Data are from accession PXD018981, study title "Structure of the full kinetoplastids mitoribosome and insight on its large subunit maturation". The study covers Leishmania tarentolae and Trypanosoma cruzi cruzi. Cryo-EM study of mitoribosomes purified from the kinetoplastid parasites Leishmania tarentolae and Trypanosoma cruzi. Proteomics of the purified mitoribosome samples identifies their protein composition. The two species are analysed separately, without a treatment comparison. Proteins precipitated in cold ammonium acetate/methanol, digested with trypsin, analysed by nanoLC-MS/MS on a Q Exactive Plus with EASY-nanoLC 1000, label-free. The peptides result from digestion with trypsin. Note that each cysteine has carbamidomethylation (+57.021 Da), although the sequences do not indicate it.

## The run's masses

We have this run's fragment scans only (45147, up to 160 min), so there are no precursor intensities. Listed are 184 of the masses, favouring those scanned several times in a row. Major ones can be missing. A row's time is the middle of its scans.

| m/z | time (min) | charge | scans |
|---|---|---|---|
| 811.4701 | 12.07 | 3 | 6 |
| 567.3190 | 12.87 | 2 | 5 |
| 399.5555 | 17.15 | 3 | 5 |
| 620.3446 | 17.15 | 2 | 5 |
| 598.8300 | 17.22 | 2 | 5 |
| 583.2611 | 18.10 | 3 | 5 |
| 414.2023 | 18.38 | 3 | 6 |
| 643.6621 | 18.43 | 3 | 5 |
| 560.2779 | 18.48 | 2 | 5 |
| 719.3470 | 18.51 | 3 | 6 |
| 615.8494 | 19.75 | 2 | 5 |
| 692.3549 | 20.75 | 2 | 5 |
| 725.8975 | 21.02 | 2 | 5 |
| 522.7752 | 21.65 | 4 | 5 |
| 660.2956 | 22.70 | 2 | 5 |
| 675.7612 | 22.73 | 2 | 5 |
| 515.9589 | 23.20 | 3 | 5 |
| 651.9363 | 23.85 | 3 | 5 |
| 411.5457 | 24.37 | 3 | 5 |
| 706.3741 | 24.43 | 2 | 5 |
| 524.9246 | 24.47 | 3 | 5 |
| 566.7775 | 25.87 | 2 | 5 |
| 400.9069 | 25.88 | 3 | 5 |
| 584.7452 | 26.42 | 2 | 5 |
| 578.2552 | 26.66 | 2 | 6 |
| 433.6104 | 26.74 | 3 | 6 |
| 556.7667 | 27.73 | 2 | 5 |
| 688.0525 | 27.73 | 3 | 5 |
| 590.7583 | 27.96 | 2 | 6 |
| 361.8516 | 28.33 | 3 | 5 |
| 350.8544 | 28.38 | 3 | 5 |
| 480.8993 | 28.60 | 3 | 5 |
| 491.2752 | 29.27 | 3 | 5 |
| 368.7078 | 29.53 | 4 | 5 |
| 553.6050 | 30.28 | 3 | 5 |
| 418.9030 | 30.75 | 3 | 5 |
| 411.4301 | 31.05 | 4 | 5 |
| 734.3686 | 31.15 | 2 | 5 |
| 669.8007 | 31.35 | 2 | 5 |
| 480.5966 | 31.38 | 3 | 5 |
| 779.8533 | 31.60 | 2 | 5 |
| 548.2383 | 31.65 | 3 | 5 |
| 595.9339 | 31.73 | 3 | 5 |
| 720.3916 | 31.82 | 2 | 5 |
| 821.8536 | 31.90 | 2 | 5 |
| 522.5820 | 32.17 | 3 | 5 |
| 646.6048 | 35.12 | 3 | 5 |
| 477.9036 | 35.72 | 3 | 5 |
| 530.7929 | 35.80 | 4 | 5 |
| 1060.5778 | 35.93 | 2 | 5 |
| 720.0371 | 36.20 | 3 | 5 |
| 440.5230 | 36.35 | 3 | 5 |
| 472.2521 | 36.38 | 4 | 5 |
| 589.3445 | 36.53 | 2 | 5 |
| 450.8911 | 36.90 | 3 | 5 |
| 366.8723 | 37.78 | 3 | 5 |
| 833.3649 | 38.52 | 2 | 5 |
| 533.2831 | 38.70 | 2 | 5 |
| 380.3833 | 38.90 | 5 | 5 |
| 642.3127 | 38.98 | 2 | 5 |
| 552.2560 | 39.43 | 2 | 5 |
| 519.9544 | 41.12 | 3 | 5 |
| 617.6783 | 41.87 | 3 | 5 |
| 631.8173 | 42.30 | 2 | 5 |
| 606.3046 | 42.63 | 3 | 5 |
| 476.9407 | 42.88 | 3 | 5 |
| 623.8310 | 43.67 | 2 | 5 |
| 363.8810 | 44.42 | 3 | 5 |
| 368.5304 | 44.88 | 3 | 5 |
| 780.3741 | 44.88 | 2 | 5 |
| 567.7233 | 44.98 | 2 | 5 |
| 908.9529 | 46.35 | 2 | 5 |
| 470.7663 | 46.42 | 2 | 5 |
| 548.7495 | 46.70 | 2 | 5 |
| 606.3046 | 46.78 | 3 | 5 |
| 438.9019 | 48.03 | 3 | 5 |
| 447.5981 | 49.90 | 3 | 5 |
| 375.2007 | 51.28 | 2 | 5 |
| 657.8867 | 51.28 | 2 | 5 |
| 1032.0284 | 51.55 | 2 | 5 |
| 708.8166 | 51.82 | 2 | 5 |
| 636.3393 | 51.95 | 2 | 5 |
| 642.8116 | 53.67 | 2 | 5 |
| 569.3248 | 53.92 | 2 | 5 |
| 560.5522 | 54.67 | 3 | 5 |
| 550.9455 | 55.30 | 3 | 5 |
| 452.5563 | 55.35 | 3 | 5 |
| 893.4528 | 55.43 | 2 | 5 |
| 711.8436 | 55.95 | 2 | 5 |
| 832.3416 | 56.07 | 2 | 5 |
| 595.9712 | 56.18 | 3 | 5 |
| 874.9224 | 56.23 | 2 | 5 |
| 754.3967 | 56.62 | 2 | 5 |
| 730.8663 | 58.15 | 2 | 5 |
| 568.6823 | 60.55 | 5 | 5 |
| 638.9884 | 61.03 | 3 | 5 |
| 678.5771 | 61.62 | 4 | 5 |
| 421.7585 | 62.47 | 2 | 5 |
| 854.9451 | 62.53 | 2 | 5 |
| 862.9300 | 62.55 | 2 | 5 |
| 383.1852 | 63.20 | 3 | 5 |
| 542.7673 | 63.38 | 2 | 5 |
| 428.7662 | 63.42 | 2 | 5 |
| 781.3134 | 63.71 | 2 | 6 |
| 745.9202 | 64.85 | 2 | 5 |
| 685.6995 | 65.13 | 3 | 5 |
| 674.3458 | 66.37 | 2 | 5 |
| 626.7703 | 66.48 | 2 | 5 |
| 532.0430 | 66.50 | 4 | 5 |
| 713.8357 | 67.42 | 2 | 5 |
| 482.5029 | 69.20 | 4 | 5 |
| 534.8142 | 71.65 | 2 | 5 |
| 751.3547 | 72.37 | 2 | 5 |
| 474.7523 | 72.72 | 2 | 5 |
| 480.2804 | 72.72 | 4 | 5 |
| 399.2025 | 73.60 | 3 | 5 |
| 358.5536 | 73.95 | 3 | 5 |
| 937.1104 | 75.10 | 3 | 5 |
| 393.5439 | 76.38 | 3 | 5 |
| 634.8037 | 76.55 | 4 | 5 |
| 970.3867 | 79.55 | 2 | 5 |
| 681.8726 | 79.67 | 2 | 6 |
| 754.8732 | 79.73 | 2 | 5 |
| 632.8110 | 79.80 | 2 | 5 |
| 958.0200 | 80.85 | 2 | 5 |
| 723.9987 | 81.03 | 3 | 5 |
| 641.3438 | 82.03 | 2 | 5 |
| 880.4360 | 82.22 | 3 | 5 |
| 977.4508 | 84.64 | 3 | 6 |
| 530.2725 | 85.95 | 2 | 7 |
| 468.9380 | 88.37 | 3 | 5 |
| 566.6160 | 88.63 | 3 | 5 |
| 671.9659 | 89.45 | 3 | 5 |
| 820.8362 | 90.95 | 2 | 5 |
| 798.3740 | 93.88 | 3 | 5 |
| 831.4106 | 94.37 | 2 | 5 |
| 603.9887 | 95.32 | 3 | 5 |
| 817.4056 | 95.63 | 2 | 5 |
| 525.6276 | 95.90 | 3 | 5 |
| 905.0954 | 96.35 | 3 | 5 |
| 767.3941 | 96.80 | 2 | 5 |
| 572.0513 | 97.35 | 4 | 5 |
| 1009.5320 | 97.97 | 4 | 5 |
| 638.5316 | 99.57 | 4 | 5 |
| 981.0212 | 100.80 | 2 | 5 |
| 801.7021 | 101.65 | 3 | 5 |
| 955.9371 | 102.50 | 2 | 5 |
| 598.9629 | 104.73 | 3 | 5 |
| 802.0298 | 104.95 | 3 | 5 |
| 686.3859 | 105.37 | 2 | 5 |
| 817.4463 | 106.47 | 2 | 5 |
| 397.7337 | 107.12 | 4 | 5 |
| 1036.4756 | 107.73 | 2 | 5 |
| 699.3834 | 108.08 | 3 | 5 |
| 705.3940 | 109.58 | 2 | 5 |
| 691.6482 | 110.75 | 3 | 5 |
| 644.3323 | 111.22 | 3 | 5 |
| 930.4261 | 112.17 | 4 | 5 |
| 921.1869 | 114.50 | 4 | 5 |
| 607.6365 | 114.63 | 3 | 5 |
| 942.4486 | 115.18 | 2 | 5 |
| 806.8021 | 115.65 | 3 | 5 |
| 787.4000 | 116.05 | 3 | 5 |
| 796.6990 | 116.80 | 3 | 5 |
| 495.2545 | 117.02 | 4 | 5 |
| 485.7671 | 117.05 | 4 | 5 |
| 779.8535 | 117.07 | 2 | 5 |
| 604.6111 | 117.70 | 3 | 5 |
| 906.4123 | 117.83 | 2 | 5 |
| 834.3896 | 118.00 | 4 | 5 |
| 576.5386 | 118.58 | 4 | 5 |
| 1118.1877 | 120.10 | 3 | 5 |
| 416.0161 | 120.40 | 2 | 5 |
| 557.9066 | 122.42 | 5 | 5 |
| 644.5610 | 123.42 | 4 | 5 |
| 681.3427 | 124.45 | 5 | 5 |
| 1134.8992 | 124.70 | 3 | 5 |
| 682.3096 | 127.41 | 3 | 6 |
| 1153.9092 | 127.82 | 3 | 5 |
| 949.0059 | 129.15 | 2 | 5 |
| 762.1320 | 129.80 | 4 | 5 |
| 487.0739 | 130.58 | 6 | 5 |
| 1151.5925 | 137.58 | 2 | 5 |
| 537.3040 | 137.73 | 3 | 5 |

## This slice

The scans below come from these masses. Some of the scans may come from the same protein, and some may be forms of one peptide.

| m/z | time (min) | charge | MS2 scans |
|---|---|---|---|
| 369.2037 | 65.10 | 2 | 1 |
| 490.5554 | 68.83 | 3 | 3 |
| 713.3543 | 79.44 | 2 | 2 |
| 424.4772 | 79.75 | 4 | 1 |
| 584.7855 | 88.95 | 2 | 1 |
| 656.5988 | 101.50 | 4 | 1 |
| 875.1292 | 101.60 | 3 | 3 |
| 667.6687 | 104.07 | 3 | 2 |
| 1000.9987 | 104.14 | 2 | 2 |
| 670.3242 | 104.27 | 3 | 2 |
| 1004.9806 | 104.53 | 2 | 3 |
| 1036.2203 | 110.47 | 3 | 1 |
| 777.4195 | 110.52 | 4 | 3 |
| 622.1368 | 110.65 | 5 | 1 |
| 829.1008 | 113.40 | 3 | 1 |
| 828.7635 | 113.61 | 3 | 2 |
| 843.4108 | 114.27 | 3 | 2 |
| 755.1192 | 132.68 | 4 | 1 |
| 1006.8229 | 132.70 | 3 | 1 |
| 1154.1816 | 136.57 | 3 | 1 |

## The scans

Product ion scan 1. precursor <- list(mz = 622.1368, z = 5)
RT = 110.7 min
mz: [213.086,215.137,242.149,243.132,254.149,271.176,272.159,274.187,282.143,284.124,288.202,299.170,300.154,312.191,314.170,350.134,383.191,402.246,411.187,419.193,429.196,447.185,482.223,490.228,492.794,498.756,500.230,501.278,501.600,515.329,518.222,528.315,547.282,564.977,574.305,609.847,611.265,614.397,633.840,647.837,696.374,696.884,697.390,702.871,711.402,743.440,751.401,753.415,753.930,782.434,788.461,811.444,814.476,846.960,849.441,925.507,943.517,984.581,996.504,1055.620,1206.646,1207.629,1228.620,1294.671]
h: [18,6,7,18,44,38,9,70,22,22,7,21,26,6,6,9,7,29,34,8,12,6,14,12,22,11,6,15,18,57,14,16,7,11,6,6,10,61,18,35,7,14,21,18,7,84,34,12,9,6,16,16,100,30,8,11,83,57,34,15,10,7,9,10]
Proposed peptide: AAGVPVKHVCAGFPITPDAYAPVGTKLDVR
How sure: good
Could also be: none
Source protein: Large ribosomal subunit protein uL3m (ECC02_005549, A0A7J6Y476, Trypanosoma cruzi)
Matched peaks: 254.149 [int GVP], 271.176 [a4+], 274.187 [y2+], 284.124 [int PDA], 299.170 [b4+], 312.191 [int PIT], 350.134 [int DAY], 447.185 [int PDAY], 492.794 [y9++], 518.222 [int PDAYA], 528.315 [y10++], 574.305 [b12++], 609.847 [y11++], 647.837 [b13++], 702.871 [y13++], 751.401 [y14++], 788.461 [y7+], 984.581 [y9+], 1055.620 [y10+], 1294.671 [b13+]
Another precursor seems to contribute: EGIEAEVINLR/2 at m/z 621.84, with 288.202 [y2+], 300.154 [b3+], 402.246 [y3+], 429.196 [b4+], 500.230 [b5+], 515.329 [y4+], 614.397 [y5+], 743.440 [y6+], 814.476 [y7+], 943.517 [y8+]

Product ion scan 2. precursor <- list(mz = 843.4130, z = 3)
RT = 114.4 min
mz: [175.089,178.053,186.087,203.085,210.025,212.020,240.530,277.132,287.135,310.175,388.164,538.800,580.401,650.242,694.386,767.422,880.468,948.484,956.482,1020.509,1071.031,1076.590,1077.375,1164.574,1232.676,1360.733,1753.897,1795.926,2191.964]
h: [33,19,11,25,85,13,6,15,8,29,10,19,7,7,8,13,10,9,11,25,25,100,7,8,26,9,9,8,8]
Proposed peptide: MAGQTGASAETYQGVPVWRIDYK
How sure: firm
Could also be: none
Source protein: Large ribosomal subunit protein uL3m (ECC02_005549, A0A7J6Y476, Trypanosoma cruzi)
Matched peaks: 175.089 [a2+], 186.087 [int GQ], 203.085 [b2+], 287.135 [int GQT], 310.175 [y2+], 388.164 [b4+], 538.800 [y8++], 694.386 [y5+], 767.422 [int PVWRID], 880.468 [y6+], 956.482 [y16++], 1020.509 [y18++], 1071.031 [y19++], 1076.590 [y8+], 1232.676 [y10+], 1360.733 [y11+], 1753.897 [y14+]

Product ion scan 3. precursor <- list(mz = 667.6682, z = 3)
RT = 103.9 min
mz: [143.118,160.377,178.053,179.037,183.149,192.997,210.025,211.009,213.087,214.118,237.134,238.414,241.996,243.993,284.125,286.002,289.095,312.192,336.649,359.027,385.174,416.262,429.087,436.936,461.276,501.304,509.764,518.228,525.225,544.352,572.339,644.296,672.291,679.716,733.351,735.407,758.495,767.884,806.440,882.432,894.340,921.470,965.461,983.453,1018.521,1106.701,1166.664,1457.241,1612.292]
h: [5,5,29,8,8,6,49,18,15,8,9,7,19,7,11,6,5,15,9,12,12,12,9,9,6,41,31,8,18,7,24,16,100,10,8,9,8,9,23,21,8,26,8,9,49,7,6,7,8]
Proposed peptide: HVCAGFPITPDAYAPVGTK
How sure: firm
Could also be: none
Source protein: Large ribosomal subunit protein uL3m (ECC02_005549, A0A7J6Y476, Trypanosoma cruzi)
Matched peaks: 213.087 [int PD], 237.134 [b2+], 284.125 [int PDA], 289.095 [int CAG], 312.192 [int PIT], 336.649 [b6++], 385.174 [b7++], 501.304 [y5+], 509.764 [y10++], 518.228 [int PDAYA], 525.225 [b5+], 572.339 [y6+], 644.296 [a6+], 672.291 [b6+], 735.407 [y7+], 806.440 [y8+], 882.432 [b8+], 921.470 [y9+], 965.461 [b9-H2O+], 1018.521 [y10+]

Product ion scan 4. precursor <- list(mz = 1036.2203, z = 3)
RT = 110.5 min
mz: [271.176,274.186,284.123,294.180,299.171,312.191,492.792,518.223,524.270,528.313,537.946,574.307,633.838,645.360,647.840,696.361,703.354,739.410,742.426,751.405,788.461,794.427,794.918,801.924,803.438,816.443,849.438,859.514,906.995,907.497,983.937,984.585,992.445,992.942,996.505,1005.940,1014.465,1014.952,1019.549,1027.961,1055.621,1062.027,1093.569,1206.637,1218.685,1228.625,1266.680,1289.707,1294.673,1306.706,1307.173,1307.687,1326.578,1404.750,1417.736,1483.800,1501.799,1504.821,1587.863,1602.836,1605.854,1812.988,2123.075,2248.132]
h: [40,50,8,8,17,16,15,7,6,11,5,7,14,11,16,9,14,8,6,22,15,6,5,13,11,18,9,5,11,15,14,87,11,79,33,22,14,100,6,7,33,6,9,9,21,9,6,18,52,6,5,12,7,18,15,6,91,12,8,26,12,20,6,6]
The same neutral mass as scan 1, in a different charge state and at about the same time. The peaks in common include scan 1's b13++, y2+, y7+, y9+, y9++, y10+, y10++ and y14++.
Proposed peptide: AAGVPVKHVCAGFPITPDAYAPVGTKLDVR
How sure: firm
Could also be: none
Source protein: Large ribosomal subunit protein uL3m (ECC02_005549, A0A7J6Y476, Trypanosoma cruzi)
Matched peaks: 271.176 [a4+], 274.186 [y2+], 284.123 [int PDA], 294.180 [int PIT-H2O], 299.171 [b4+], 312.191 [int PIT], 492.792 [y9++], 518.223 [int PDAYA], 524.270 [int PITPD], 528.313 [y10++], 574.307 [b12++], 645.360 [y12++], 647.840 [b13++], 696.361 [b14++], 742.426 [b8-H2O+], 751.405 [y14++], 788.461 [y7+], 794.427 [b16-H2O++], 794.918 [b16-NH3++], 801.924 [y15++], 803.438 [b16++], 859.514 [b9+], 906.995 [y17++], 907.497 [y17++ iso1], 984.585 [y9+], 1019.549 [b10+], 1055.621 [y10+], 1062.027 [b21++], 1218.685 [y11+], 1266.680 [a13+], 1289.707 [y12+], 1294.673 [b13+], 1404.750 [y13+], 1483.800 [y14-H2O+], 1501.799 [y14+], 1504.821 [b15+], 1587.863 [b16-H2O+], 1602.836 [y15+], 1605.854 [b16+], 1812.988 [y17+], 2123.075 [b21+], 2248.132 [y21+]

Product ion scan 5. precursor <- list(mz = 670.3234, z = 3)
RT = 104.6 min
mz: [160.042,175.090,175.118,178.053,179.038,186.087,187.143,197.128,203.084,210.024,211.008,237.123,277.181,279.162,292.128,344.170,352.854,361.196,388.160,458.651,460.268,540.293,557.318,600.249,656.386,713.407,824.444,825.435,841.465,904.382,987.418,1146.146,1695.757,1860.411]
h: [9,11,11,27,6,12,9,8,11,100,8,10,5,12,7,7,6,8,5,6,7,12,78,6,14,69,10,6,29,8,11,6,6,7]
Compared with scan 2, the neutral mass is about 519.27 Da lighter. Shared peaks include scan 2's b2+ and b4+. Moved by the same mass, divided by the ion's charge: scan 2's y5+ to 175.118 (y1+ here), y6+ to 361.196 (y2+ here), y8+ to 557.318 (y4+ here), y8++ to 279.162 (y4++ here), y10+ to 713.407 (y6+ here).
Proposed peptide: MAGQTGASAETYQGVPVWR
How sure: firm
Could also be: none
Source protein: Large ribosomal subunit protein uL3m (ECC02_005549, A0A7J6Y476, Trypanosoma cruzi)
Matched peaks: 175.090 [a2+], 175.118 [y1+], 186.087 [int GQ], 197.128 [int VP], 203.084 [b2+], 279.162 [y4++], 292.128 [int YQ], 344.170 [y2-NH3+], 361.196 [y2+], 388.160 [b4+], 460.268 [y3+], 540.293 [y4-NH3+], 557.318 [y4+], 656.386 [y5+], 713.407 [y6+], 824.444 [y7-NH3+], 841.465 [y7+], 904.382 [b10+], 987.418 [b11-H2O+]

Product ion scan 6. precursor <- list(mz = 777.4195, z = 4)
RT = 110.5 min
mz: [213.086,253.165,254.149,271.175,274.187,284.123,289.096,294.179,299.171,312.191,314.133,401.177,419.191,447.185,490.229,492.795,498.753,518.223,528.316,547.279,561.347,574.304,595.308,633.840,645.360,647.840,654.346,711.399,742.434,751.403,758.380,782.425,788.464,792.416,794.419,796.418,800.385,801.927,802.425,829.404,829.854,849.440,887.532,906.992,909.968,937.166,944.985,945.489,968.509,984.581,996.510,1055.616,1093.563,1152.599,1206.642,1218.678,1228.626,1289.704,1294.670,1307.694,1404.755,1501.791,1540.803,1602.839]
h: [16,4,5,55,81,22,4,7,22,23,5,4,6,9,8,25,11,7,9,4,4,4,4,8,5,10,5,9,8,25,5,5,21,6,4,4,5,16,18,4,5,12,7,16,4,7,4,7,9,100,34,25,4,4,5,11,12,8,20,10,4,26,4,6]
The same neutral mass as scan 1, in a different charge state and at about the same time. Recurring here: scan 1's b13++, y2+, y7+, y9+, y9++, y10+, y10++ and y14++.
Proposed peptide: AAGVPVKHVCAGFPITPDAYAPVGTKLDVR
How sure: good
Could also be: none
Source protein: Large ribosomal subunit protein uL3m (ECC02_005549, A0A7J6Y476, Trypanosoma cruzi)
Matched peaks: 213.086 [int PD], 254.149 [b8+++], 271.175 [a4+], 274.187 [y2+], 284.123 [int PDA], 289.096 [int CAG], 294.179 [int PIT-H2O], 299.171 [b4+], 312.191 [int PIT], 314.133 [int TPD], 447.185 [int PDAY], 492.795 [y9++], 518.223 [int PDAYA], 528.316 [y10++], 561.347 [int PVKHV], 574.304 [b12++], 595.308 [int PITPDA], 645.360 [y12++], 647.840 [b13++], 742.434 [b8-H2O+], 751.403 [y14++], 788.464 [y7+], 794.419 [b16-H2O++], 801.927 [y15++], 802.425 [y15++ iso1], 887.532 [y8+], 906.992 [y17++], 944.985 [b19++], 945.489 [b19++ iso1], 984.581 [y9+], 1055.616 [y10+], 1218.678 [y11+], 1289.704 [y12+], 1294.670 [b13+], 1404.755 [y13+], 1501.791 [y14+], 1602.839 [y15+]

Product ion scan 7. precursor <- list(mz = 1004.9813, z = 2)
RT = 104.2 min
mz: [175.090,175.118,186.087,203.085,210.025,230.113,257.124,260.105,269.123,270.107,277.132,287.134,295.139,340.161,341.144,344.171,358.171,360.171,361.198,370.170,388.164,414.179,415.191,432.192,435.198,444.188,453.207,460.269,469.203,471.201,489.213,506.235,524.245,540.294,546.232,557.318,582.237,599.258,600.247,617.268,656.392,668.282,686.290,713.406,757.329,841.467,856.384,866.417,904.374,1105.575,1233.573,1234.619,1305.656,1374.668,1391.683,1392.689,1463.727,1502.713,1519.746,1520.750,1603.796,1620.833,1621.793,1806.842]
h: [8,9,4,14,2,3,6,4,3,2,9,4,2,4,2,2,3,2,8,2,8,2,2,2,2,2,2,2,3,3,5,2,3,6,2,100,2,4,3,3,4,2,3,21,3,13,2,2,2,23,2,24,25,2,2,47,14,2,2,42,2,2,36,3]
Same neutral mass as scan 5, in a different charge state and at about the same time. Shared peaks include scan 5's b10+, y1+, y2+, y3+, y4+, y5+, y6+ and y7+.
Proposed peptide: MAGQTGASAETYQGVPVWR
How sure: firm
Could also be: none
Source protein: Large ribosomal subunit protein uL3m (ECC02_005549, A0A7J6Y476, Trypanosoma cruzi)
Matched peaks: 175.090 [a2+], 175.118 [y1+], 186.087 [int GQ], 203.085 [b2+], 230.113 [int QT], 257.124 [int AGQ], 260.105 [b3+], 269.123 [int GQT-H2O], 287.134 [int GQT], 344.171 [y2-NH3+], 358.171 [int AGQT], 360.171 [a4+], 361.198 [y2+], 388.164 [b4+], 460.269 [y3+], 471.201 [b5-H2O+], 489.213 [b5+], 540.294 [y4-NH3+], 546.232 [b6+], 557.318 [y4+], 599.258 [b7-H2O+], 600.247 [b7-NH3+], 617.268 [b7+], 656.392 [y5+], 686.290 [b8-H2O+], 713.406 [y6+], 757.329 [b9-H2O+], 841.467 [y7+], 866.417 [y16-H2O++], 904.374 [b10+], 1105.575 [y9+], 1234.619 [y10+], 1305.656 [y11+], 1374.668 [y12-H2O+], 1392.689 [y12+], 1463.727 [y13+], 1520.750 [y14+], 1603.796 [y15-H2O+], 1621.793 [y15+]

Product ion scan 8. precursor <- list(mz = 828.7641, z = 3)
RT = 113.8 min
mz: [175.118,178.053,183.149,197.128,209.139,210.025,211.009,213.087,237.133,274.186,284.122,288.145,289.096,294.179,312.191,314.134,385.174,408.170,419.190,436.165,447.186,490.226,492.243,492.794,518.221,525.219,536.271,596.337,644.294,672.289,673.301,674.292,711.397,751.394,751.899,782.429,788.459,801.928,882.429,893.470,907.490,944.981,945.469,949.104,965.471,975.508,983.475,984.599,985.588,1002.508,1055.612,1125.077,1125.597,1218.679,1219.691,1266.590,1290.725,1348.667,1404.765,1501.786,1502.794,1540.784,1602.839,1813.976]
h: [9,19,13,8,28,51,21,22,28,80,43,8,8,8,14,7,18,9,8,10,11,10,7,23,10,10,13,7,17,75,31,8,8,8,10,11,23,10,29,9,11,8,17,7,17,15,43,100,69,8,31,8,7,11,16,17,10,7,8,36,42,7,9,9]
Against scan 3, the neutral mass is about 483.29 Da heavier. The peaks in common include scan 3's b2+, b5+, b6+, b7++ and b8+. Shifted by that mass, divided by the ion's charge: that scan's y6+ to 1055.612 (y10+ here), y7+ to 1218.679 (y11+ here), y10+ to 1501.786 (y14+ here), y10++ to 751.394 (y14++ here).
Proposed peptide: HVCAGFPITPDAYAPVGTKLDVR
How sure: firm
Could also be: none
Source protein: Large ribosomal subunit protein uL3m (ECC02_005549, A0A7J6Y476, Trypanosoma cruzi)
Matched peaks: 175.118 [y1+], 197.128 [int PV], 209.139 [a2+], 213.087 [int PD], 237.133 [b2+], 274.186 [y2+], 284.122 [int PDA], 289.096 [int CAG], 294.179 [int PIT-H2O], 312.191 [int PIT], 314.134 [int TPD], 385.174 [b7++], 436.165 [int CAGF], 447.186 [int PDAY], 492.243 [b9++], 492.794 [y9++], 518.221 [int PDAYA], 525.219 [b5+], 644.294 [a6+], 672.289 [b6+], 751.394 [y14++], 751.899 [y14++ iso1], 788.459 [y7+], 801.928 [y15++], 882.429 [b8+], 965.471 [b9-H2O+], 983.475 [b9+], 1055.612 [y10+], 1218.679 [y11+], 1219.691 [y11+ iso1], 1266.590 [b12+], 1501.786 [y14+], 1502.794 [y14+ iso1], 1602.839 [y15+]

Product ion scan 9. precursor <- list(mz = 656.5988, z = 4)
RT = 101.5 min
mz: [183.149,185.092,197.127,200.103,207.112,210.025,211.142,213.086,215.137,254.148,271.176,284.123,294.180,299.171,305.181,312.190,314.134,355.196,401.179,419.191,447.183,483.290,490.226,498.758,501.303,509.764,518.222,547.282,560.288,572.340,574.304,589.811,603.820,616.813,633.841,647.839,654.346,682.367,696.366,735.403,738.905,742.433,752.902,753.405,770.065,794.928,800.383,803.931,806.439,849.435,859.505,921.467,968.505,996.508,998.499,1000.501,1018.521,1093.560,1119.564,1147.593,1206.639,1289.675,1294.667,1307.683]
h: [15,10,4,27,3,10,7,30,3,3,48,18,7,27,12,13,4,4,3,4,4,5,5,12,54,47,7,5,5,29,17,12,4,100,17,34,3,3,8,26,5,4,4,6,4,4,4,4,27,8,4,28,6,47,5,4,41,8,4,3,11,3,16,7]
Compared with scan 4, the neutral mass is about 483.27 Da lighter. Shared peaks include scan 4's b4+, b12++, b13+, b13++ and b14++. Shifted by that mass: that scan's y7+ to 305.181 (y3+ here), y9+ to 501.303 (y5+ here), y10+ to 572.340 (y6+ here), y11+ to 735.403 (y7+ here), y12+ to 806.439 (y8+ here).
Proposed peptide: AAGVPVKHVCAGFPITPDAYAPVGTK
How sure: firm
Could also be: none
Source protein: Large ribosomal subunit protein uL3m (ECC02_005549, A0A7J6Y476, Trypanosoma cruzi)
Matched peaks: 183.149 [int PI-CO], 185.092 [int PD-CO], 197.127 [int VP], 200.103 [b3+], 211.142 [int PI], 213.086 [int PD], 215.137 [int IT], 254.148 [int GVP], 271.176 [a4+], 284.123 [int PDA], 294.180 [int PIT-H2O], 299.171 [b4+], 305.181 [y3+], 312.190 [int PIT], 314.134 [int TPD], 355.196 [int PVGT], 447.183 [int PDAY], 483.290 [y5-H2O+], 501.303 [y5+], 509.764 [y10++], 518.222 [int PDAYA], 560.288 [y11++], 572.340 [y6+], 574.304 [b12++], 647.839 [b13++], 696.366 [b14++], 735.403 [y7+], 742.433 [b8-H2O+], 752.902 [b15++], 753.405 [b15++ iso1], 806.439 [y8+], 921.467 [y9+], 1000.501 [y10-H2O+], 1018.521 [y10+], 1119.564 [y11+], 1147.593 [b12+], 1294.667 [b13+]

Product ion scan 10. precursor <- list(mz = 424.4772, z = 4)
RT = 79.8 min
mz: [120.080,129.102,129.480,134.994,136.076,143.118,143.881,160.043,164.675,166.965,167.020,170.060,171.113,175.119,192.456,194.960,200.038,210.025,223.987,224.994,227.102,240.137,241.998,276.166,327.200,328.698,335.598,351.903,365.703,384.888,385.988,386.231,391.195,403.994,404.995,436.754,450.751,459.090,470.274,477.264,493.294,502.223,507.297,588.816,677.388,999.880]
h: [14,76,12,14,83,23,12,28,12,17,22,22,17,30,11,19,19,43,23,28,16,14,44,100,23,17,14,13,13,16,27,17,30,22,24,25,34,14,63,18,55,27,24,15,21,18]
Proposed peptide: LREKFPELYQDTR
How sure: firm
Could also be: none
Source protein: Large ribosomal subunit protein uL3m (ECC02_005549, A0A7J6Y476, Trypanosoma cruzi)
Matched peaks: 120.080 [imm(F)], 136.076 [imm(Y)], 175.119 [y1+], 276.166 [y2+], 328.698 [b5-H2O++], 386.231 [b6++], 391.195 [y3+], 450.751 [b7++], 502.223 [y4-NH3+], 507.297 [b8++], 588.816 [b9++]

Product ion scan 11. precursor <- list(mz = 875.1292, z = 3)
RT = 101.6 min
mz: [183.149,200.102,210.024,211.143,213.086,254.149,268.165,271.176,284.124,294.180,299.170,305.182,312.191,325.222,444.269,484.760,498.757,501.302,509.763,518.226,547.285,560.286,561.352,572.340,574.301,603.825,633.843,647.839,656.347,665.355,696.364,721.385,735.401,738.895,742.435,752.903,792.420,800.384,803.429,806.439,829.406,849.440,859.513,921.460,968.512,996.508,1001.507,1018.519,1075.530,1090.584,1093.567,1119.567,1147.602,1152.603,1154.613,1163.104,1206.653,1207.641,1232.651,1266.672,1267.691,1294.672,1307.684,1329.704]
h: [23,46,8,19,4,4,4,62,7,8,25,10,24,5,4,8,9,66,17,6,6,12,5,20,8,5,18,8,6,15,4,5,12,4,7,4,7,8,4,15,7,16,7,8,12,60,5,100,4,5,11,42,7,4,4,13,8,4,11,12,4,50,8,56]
Same neutral mass as scan 9, in a different charge state and at about the same time. Shared peaks include scan 9's y6+, y7+, y8+, y9+, y10+, y10++, y11+ and y11++.
Proposed peptide: AAGVPVKHVCAGFPITPDAYAPVGTK
How sure: firm
Could also be: none
Source protein: Large ribosomal subunit protein uL3m (ECC02_005549, A0A7J6Y476, Trypanosoma cruzi)
Matched peaks: 183.149 [int PI-CO], 200.102 [b3+], 211.143 [int PI], 213.086 [int PD], 254.149 [int GVP], 268.165 [int APV], 271.176 [a4+], 284.124 [int PDA], 294.180 [int PIT-H2O], 299.170 [b4+], 305.182 [y3+], 312.191 [int PIT], 325.222 [int PVK], 501.302 [y5+], 509.763 [y10++], 518.226 [int PDAYA], 560.286 [y11++], 561.352 [int PVKHV], 572.340 [y6+], 574.301 [b12++], 647.839 [b13++], 656.347 [y13-H2O++], 665.355 [y13++], 696.364 [b14++], 721.385 [int PVKHVC], 735.401 [y7+], 738.895 [y14++], 742.435 [b8-H2O+], 752.903 [b15++], 803.429 [b16++], 806.439 [y8+], 859.513 [b9+], 921.460 [y9+], 1018.519 [y10+], 1090.584 [b11+], 1119.567 [y11+], 1147.602 [b12+], 1163.104 [y22++], 1232.651 [y12+], 1266.672 [a13+], 1294.672 [b13+], 1329.704 [y13+]

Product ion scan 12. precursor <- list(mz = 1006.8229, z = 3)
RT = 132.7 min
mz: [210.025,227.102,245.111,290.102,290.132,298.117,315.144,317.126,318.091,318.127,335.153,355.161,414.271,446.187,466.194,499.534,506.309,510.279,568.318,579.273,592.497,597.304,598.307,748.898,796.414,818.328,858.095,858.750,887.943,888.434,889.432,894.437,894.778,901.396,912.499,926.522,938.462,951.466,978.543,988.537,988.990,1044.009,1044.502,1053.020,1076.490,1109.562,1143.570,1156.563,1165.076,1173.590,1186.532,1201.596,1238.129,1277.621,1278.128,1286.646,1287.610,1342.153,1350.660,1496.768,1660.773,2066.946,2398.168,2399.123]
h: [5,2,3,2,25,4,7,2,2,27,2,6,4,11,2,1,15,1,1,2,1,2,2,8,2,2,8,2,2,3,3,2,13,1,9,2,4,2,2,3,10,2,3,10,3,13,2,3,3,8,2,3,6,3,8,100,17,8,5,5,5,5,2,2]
Proposed peptide: MWQPEQLQTTYDAIREDKYDAFIR isolated at M+1
How sure: firm
Could also be: none
Source protein: Large ribosomal subunit protein uL3m (ECC02_005549, A0A7J6Y476, Trypanosoma cruzi)
Matched peaks: 227.102 [int PE], 290.132 [a2+], 315.144 [int WQ], 318.127 [b2+], 355.161 [int QPE], 446.187 [b3+], 506.309 [y4+], 748.898 [y12++], 858.095 [y21+++], 887.943 [y14++], 912.499 [y7+], 938.462 [y15++], 988.990 [y16++], 1044.009 [y17-H2O++], 1044.502 [y17-NH3++], 1053.020 [y17++], 1109.562 [y18++], 1156.563 [y9+], 1165.076 [y19-NH3++], 1173.590 [y19++], 1278.128 [y21-NH3++], 1286.646 [y21++], 1342.153 [y22-NH3++], 1350.660 [y22++]

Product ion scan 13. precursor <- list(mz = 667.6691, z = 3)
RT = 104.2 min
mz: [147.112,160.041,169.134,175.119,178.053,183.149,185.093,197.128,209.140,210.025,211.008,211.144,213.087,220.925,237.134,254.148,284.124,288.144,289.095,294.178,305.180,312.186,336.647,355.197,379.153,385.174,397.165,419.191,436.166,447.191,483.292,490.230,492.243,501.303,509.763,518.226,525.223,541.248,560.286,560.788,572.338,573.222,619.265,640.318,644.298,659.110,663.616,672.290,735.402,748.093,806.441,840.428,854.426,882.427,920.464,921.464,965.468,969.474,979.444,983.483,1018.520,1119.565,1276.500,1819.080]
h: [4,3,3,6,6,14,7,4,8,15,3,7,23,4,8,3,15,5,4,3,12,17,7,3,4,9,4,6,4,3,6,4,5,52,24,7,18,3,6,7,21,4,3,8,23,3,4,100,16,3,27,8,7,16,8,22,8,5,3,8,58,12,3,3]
Same precursor as scan 3 and at about the same time. Shared peaks include scan 3's b8+, y5+, y6+, y7+, y8+, y9+, y10+ and y10++.
Proposed peptide: HVCAGFPITPDAYAPVGTK
How sure: firm
Could also be: none
Source protein: Large ribosomal subunit protein uL3m (ECC02_005549, A0A7J6Y476, Trypanosoma cruzi)
Matched peaks: 147.112 [y1+], 169.134 [int PV-CO], 183.149 [int PI-CO], 185.093 [int PD-CO], 197.128 [int PV], 209.140 [a2+], 211.144 [int PI], 213.087 [int PD], 237.134 [b2+], 254.148 [int PVG], 284.124 [int PDA], 289.095 [int CAG], 305.180 [y3+], 336.647 [b6++], 355.197 [int PVGT], 379.153 [b3-H2O+], 385.174 [b7++], 397.165 [b3+], 436.166 [int CAGF], 483.292 [y5-H2O+], 492.243 [b9++], 501.303 [y5+], 509.763 [y10++], 518.226 [int PDAYA], 525.223 [b5+], 560.286 [y11++], 560.788 [y11++ iso1], 572.338 [y6+], 644.298 [a6+], 672.290 [b6+], 735.402 [y7+], 806.441 [y8+], 882.427 [b8+], 921.464 [y9+], 965.468 [b9-H2O+], 983.483 [b9+], 1018.520 [y10+], 1119.565 [y11+]
Another precursor seems to contribute: KVLFCSGQIESIVNDHR/3 at m/z 668.01, with 175.119 [y1+], 541.248 [y4+], 640.318 [y5+], 840.428 [y7+], 920.464 [b8+], 969.474 [y8+]

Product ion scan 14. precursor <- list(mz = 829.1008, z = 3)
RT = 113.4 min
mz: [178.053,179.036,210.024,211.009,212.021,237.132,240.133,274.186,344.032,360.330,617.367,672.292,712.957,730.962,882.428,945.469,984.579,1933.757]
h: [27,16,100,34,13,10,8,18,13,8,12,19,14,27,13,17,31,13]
Proposed peptide: HVCAGFPITPDAYAPVGTKLDVR isolated at M+1
How sure: tentative
Could also be: none
Source protein: Large ribosomal subunit protein uL3m (ECC02_005549, A0A7J6Y476, Trypanosoma cruzi), if the peptide is right
Matched peaks: 237.132 [b2+], 274.186 [y2+], 672.292 [b6+], 882.428 [b8+], 984.579 [y9+]

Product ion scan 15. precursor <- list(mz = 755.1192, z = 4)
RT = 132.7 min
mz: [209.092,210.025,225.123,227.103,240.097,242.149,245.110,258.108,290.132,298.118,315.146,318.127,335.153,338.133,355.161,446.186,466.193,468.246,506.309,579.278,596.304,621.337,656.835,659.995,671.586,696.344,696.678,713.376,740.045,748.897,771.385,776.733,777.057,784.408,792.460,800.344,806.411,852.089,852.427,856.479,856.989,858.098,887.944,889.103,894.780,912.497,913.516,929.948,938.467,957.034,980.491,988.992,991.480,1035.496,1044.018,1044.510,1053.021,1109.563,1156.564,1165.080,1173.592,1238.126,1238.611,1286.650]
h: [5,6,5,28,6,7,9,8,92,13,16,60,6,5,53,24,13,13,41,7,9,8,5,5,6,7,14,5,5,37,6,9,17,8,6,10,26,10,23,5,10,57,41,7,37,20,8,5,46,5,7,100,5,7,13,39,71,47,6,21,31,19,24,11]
Proposed peptide: MWQPEQLQTTYDAIREDKYDAFIR
How sure: firm
Could also be: none
Source protein: Large ribosomal subunit protein uL3m (ECC02_005549, A0A7J6Y476, Trypanosoma cruzi)
Matched peaks: 209.092 [int PE-H2O], 227.103 [int PE], 240.097 [int EQ-H2O], 242.149 [int QL], 258.108 [int EQ], 290.132 [a2+], 315.146 [int WQ], 318.127 [b2+], 355.161 [int QPE], 446.186 [b3+], 468.246 [int PEQL], 506.309 [y4+], 596.304 [int PEQLQ], 621.337 [y5+], 656.835 [y10++], 713.376 [y11++], 740.045 [y18+++], 748.897 [y12++], 784.408 [y6+], 800.344 [b6+], 806.411 [y13++], 858.098 [y21+++], 887.944 [y14++], 912.497 [y7+], 929.948 [y15-NH3++], 938.467 [y15++], 988.992 [y16++], 1044.018 [y17-H2O++], 1044.510 [y17-NH3++], 1053.021 [y17++], 1109.563 [y18++], 1156.564 [y9+], 1165.080 [y19-NH3++], 1173.592 [y19++], 1286.650 [y21++]

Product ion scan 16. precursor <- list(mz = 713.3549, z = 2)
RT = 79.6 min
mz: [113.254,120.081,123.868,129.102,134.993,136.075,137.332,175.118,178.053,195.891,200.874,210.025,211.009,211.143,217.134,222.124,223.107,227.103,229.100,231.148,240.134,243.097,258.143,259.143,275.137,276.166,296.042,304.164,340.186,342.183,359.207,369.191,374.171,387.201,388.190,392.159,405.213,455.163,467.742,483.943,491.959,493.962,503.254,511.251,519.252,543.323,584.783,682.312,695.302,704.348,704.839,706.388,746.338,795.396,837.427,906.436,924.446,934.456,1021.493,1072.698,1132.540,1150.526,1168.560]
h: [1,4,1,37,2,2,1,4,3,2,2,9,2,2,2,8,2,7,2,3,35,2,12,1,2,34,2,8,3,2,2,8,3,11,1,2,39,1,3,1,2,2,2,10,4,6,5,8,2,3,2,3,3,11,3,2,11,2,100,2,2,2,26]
Proposed peptide: EKFPELYQDTR
How sure: firm
Could also be: none
Source protein: Large ribosomal subunit protein uL3m (ECC02_005549, A0A7J6Y476, Trypanosoma cruzi)
Matched peaks: 120.081 [imm(F)], 136.075 [imm(Y)], 175.118 [y1+], 227.103 [int PE], 240.134 [b2-H2O+], 258.143 [b2+], 259.143 [y2-NH3+], 276.166 [y2+], 340.186 [int PEL], 374.171 [y3-NH3+], 387.201 [b3-H2O+], 388.190 [b3-NH3+], 405.213 [b3+], 511.251 [y8++], 519.252 [y4+], 584.783 [y9++], 682.312 [y5+], 704.348 [precursor-H2O++], 704.839 [precursor-NH3++], 746.338 [int PELYQD], 795.396 [y6+], 906.436 [y7-H2O+], 924.446 [y7+], 1021.493 [y8+], 1132.540 [b9-H2O+], 1150.526 [b9+], 1168.560 [y9+]

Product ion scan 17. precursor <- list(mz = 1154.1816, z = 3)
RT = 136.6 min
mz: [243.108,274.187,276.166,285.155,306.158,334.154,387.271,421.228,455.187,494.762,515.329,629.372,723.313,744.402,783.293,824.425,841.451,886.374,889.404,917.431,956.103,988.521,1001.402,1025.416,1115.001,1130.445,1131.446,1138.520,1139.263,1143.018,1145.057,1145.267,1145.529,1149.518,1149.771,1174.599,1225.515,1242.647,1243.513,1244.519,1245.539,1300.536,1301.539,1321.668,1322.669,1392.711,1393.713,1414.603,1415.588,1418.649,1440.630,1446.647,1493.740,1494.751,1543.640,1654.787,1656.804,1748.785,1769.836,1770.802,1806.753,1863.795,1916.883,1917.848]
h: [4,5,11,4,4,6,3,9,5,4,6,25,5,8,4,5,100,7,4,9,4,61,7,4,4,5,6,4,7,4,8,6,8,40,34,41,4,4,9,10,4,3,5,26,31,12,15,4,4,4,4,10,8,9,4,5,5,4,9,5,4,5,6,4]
Proposed peptide: AFTCKDYDELGN(+0.98)QFDCTAFWFPDNQIVR isolated at M+2
How sure: tentative
Could also be: AFTCKDYDELGNQFDCTAFWFPDNQIVR isolated at M+3 [speculative]; AFTCKDYDELGNQ(+0.98)FDCTAFWFPDNQIVR isolated at M+2 [speculative]
Source protein: Large ribosomal subunit protein uL3m (ECC02_005549, A0A7J6Y476, Trypanosoma cruzi)
Matched peaks (top candidate): 243.108 [int NQ], 274.187 [y2+], 306.158 [int FW-CO], 334.154 [int FW], 387.271 [y3+], 421.228 [y7++], 455.187 [int PDNQ], 494.762 [y8++], 515.329 [y4+], 629.372 [y5+], 723.313 [b6+], 744.402 [y6+], 824.425 [y7-NH3+], 841.451 [y7+], 886.374 [b7+], 988.521 [y8+], 1001.402 [b8+], 1130.445 [b9+], 1131.446 [b9+ iso1], 1174.599 [y9+], 1225.515 [b10-H2O+], 1321.668 [y10+], 1322.669 [y10+ iso1], 1392.711 [y11+], 1393.713 [y11+ iso1], 1415.588 [b12+], 1493.740 [y12+], 1494.751 [y12+ iso1], 1543.640 [b13+]

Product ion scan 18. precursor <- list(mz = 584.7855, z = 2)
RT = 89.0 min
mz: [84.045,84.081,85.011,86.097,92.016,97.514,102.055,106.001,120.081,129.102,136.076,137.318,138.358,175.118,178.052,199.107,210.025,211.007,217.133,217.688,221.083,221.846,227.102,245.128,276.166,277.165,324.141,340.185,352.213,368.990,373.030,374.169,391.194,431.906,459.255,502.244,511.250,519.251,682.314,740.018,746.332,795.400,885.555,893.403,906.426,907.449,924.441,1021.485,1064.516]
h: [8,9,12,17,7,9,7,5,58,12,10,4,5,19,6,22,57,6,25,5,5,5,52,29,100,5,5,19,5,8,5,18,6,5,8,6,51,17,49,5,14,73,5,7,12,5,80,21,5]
Against scan 16, this peptide measures about 257.14 Da lighter. The peaks in common include scan 16's y1+, y2+, y4+, y5+, y6+, y7+, y8+ and y8++. Shifted by that mass: scan 16's b9+ to 893.403 (b7+ here).
Proposed peptide: FPELYQDTR
How sure: firm
Could also be: none
Source protein: Large ribosomal subunit protein uL3m (ECC02_005549, A0A7J6Y476, Trypanosoma cruzi)
Matched peaks: 84.045 [imm(E-H2O)], 86.097 [imm(L/I)], 102.055 [imm(E)], 120.081 [imm(F)], 136.076 [imm(Y)], 175.118 [y1+], 199.107 [int PE-CO], 217.133 [a2+], 227.102 [int PE], 245.128 [b2+], 276.166 [y2+], 340.185 [int PEL], 374.169 [b3+], 391.194 [y3+], 502.244 [y8-H2O++], 511.250 [y8++], 519.251 [y4+], 682.314 [y5+], 746.332 [int PELYQD], 795.400 [y6+], 893.403 [b7+], 906.426 [y7-H2O+], 924.441 [y7+], 1021.485 [y8+]

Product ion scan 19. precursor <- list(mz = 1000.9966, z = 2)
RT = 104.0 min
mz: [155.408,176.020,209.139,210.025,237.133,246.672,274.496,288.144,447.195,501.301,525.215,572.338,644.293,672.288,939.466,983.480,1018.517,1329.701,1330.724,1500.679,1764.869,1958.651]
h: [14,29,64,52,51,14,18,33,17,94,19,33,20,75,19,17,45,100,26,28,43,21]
Same neutral mass as scan 3, at another charge and at about the same time. The peaks in common include that scan's b2+, b5+, b6+, y5+, y6+ and y10+.
Proposed peptide: HVCAGFPITPDAYAPVGTK
How sure: good
Could also be: none
Source protein: Large ribosomal subunit protein uL3m (ECC02_005549, A0A7J6Y476, Trypanosoma cruzi)
Matched peaks: 209.139 [a2+], 237.133 [b2+], 501.301 [y5+], 525.215 [b5+], 572.338 [y6+], 644.293 [a6+], 672.288 [b6+], 983.480 [b9+], 1018.517 [y10+], 1329.701 [y13+], 1500.679 [b14+], 1764.869 [y17+]

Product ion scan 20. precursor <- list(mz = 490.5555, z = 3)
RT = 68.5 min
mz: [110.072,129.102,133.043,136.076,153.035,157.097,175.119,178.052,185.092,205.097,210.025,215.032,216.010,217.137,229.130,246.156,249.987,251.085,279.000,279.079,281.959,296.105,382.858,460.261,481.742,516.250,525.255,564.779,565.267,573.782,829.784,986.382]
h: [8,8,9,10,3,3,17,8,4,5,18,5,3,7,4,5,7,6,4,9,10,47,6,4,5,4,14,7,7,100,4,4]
Proposed peptide: CYPSLMEERER
How sure: firm
Could also be: none
Source protein: Large ribosomal subunit protein uL3m (ECC02_005549, A0A7J6Y476, Trypanosoma cruzi)
Matched peaks: 133.043 [a1+], 136.076 [imm(Y)], 157.097 [int PS-CO], 175.119 [y1+], 185.092 [int PS], 296.105 [a2+], 382.858 [y9+++], 460.261 [y3+], 481.742 [y7++], 516.250 [y8-H2O++], 525.255 [y8++], 564.779 [y9-H2O++], 565.267 [y9-NH3++], 573.782 [y9++]

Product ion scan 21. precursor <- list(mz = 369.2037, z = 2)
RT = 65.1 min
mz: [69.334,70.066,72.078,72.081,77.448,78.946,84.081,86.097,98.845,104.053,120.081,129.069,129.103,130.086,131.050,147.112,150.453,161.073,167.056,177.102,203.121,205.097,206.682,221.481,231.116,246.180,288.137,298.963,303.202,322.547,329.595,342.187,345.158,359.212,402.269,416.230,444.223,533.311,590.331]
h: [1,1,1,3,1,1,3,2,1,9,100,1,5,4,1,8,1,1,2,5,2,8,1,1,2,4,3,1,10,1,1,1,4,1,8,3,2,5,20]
Proposed peptide: FGMVGVK
How sure: firm
Could also be: none
Source protein: Large ribosomal subunit protein uL3m (ECC02_005549, A0A7J6Y476, Trypanosoma cruzi)
Matched peaks: 72.081 [imm(V)], 84.081 [imm(K-NH3)], 104.053 [imm(M)], 120.081 [imm(F)], 129.103 [y1-H2O+], 130.086 [y1-NH3+], 147.112 [y1+], 177.102 [a2+], 203.121 [int MV-CO], 205.097 [b2+], 231.116 [int MV], 246.180 [y2+], 288.137 [int GMV], 303.202 [y3+], 345.158 [int GMVG], 402.269 [y4+], 533.311 [y5+], 590.331 [y6+]

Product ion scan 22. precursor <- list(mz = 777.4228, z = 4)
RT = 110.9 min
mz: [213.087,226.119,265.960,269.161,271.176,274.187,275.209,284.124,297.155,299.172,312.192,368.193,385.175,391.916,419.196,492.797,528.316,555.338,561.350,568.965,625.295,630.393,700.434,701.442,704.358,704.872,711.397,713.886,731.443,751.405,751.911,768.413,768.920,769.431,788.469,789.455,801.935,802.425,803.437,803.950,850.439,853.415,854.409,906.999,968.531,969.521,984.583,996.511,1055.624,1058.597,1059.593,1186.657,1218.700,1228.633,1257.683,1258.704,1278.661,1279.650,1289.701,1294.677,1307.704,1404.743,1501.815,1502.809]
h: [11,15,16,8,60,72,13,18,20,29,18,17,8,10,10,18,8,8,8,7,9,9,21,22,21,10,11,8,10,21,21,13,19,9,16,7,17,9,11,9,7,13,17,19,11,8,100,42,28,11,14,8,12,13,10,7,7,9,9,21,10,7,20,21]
The same precursor as scan 6 and at about the same time. The peaks in common include scan 6's y10++, y11+, y12+, y13+, y14+, y14++, y15++ and y17++.
Proposed peptide: AAGVPVKHVCAGFPITPDAYAPVGTKLDVR
How sure: good
Could also be: none
Source protein: Large ribosomal subunit protein uL3m (ECC02_005549, A0A7J6Y476, Trypanosoma cruzi)
Matched peaks: 213.087 [int PD], 271.176 [a4+], 274.187 [y2+], 284.124 [int PDA], 299.172 [b4+], 312.192 [b7++], 385.175 [int TPDA], 492.797 [y9++], 528.316 [y10++], 561.350 [int PVKHV], 630.393 [y5+], 731.443 [y6+], 751.405 [y14++], 751.911 [y14++ iso1], 788.469 [y7+], 801.935 [y15++], 803.437 [b16++], 906.999 [y17++], 984.583 [y9+], 1055.624 [y10+], 1218.700 [y11+], 1289.701 [y12+], 1294.677 [b13+], 1404.743 [y13+], 1501.815 [y14+], 1502.809 [y14+ iso1]

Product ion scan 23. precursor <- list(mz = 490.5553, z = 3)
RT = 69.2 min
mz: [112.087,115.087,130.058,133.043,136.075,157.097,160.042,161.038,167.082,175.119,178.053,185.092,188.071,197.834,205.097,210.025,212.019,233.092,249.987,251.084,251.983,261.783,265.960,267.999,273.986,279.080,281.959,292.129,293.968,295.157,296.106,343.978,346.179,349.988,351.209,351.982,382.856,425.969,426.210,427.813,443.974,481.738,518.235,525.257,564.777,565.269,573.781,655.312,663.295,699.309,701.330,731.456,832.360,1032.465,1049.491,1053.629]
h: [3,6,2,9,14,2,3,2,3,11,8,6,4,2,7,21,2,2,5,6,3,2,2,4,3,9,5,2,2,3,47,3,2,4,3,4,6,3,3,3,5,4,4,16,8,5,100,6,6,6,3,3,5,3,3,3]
Same precursor as scan 20. Shared peaks include that scan's y1+, y7++, y8++, y9++ and y9+++.
Proposed peptide: CYPSLMEERER
How sure: firm
Could also be: none
Source protein: Large ribosomal subunit protein uL3m (ECC02_005549, A0A7J6Y476, Trypanosoma cruzi)
Matched peaks: 112.087 [imm(R-NH3)], 133.043 [a1+], 136.075 [imm(Y)], 157.097 [int PS-CO], 167.082 [int PS-H2O], 175.119 [y1+], 185.092 [int PS], 295.157 [y4++], 296.106 [a2+], 382.856 [y9+++], 481.738 [y7++], 525.257 [y8++], 564.777 [y9-H2O++], 565.269 [y9-NH3++], 573.781 [y9++], 655.312 [y10++], 701.330 [y5-NH3+], 832.360 [y6-NH3+], 1032.465 [y8-NH3+], 1049.491 [y8+]

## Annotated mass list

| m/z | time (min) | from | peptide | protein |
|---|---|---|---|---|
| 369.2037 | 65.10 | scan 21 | FGMVGVK | Large ribosomal subunit protein uL3m (A0A7J6Y476) |
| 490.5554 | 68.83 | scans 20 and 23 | CYPSLMEERER | Large ribosomal subunit protein uL3m (A0A7J6Y476) |
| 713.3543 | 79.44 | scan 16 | EKFPELYQDTR | Large ribosomal subunit protein uL3m (A0A7J6Y476) |
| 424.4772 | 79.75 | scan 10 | LREKFPELYQDTR | Large ribosomal subunit protein uL3m (A0A7J6Y476) |
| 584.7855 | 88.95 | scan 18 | FPELYQDTR | Large ribosomal subunit protein uL3m (A0A7J6Y476) |
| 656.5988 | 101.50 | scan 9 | AAGVPVKHVCAGFPITPDAYAPVGTK | Large ribosomal subunit protein uL3m (A0A7J6Y476) |
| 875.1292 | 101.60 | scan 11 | AAGVPVKHVCAGFPITPDAYAPVGTK | Large ribosomal subunit protein uL3m (A0A7J6Y476) |
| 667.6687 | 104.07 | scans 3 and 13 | HVCAGFPITPDAYAPVGTK | Large ribosomal subunit protein uL3m (A0A7J6Y476) |
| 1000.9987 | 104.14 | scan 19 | HVCAGFPITPDAYAPVGTK | Large ribosomal subunit protein uL3m (A0A7J6Y476) |
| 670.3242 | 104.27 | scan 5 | MAGQTGASAETYQGVPVWR | Large ribosomal subunit protein uL3m (A0A7J6Y476) |
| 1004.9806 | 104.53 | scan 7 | MAGQTGASAETYQGVPVWR | Large ribosomal subunit protein uL3m (A0A7J6Y476) |
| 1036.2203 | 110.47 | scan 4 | AAGVPVKHVCAGFPITPDAYAPVGTKLDVR | Large ribosomal subunit protein uL3m (A0A7J6Y476) |
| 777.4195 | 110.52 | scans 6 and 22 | AAGVPVKHVCAGFPITPDAYAPVGTKLDVR | Large ribosomal subunit protein uL3m (A0A7J6Y476) |
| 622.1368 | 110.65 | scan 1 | AAGVPVKHVCAGFPITPDAYAPVGTKLDVR | Large ribosomal subunit protein uL3m (A0A7J6Y476) |
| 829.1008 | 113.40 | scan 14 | HVCAGFPITPDAYAPVGTKLDVR isolated at M+1 (uncertain) | Large ribosomal subunit protein uL3m (A0A7J6Y476), if the peptide is right |
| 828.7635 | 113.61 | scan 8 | HVCAGFPITPDAYAPVGTKLDVR | Large ribosomal subunit protein uL3m (A0A7J6Y476) |
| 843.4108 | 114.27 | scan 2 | MAGQTGASAETYQGVPVWRIDYK | Large ribosomal subunit protein uL3m (A0A7J6Y476) |
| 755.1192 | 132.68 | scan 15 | MWQPEQLQTTYDAIREDKYDAFIR | Large ribosomal subunit protein uL3m (A0A7J6Y476) |
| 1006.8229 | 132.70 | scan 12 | MWQPEQLQTTYDAIREDKYDAFIR isolated at M+1 | Large ribosomal subunit protein uL3m (A0A7J6Y476) |
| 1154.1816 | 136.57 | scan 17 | AFTCKDYDELGN(+0.98)QFDCTAFWFPDNQIVR isolated at M+2 (uncertain) | Large ribosomal subunit protein uL3m (A0A7J6Y476) |

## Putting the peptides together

- Scans 1, 2, 3, 4, 5, 6, 7, 8, 9, 10, 11, 12, 13, 15, 16, 17, 18, 19, 20, 21, 22 and 23: 13 peptides of Large ribosomal subunit protein uL3m (ECC02_005549, A0A7J6Y476, Trypanosoma cruzi). These scans cover residues 44-54, 83-119, 138-172, 207-236 and 297-319 of its 473 residues. Scan 14 may belong here too.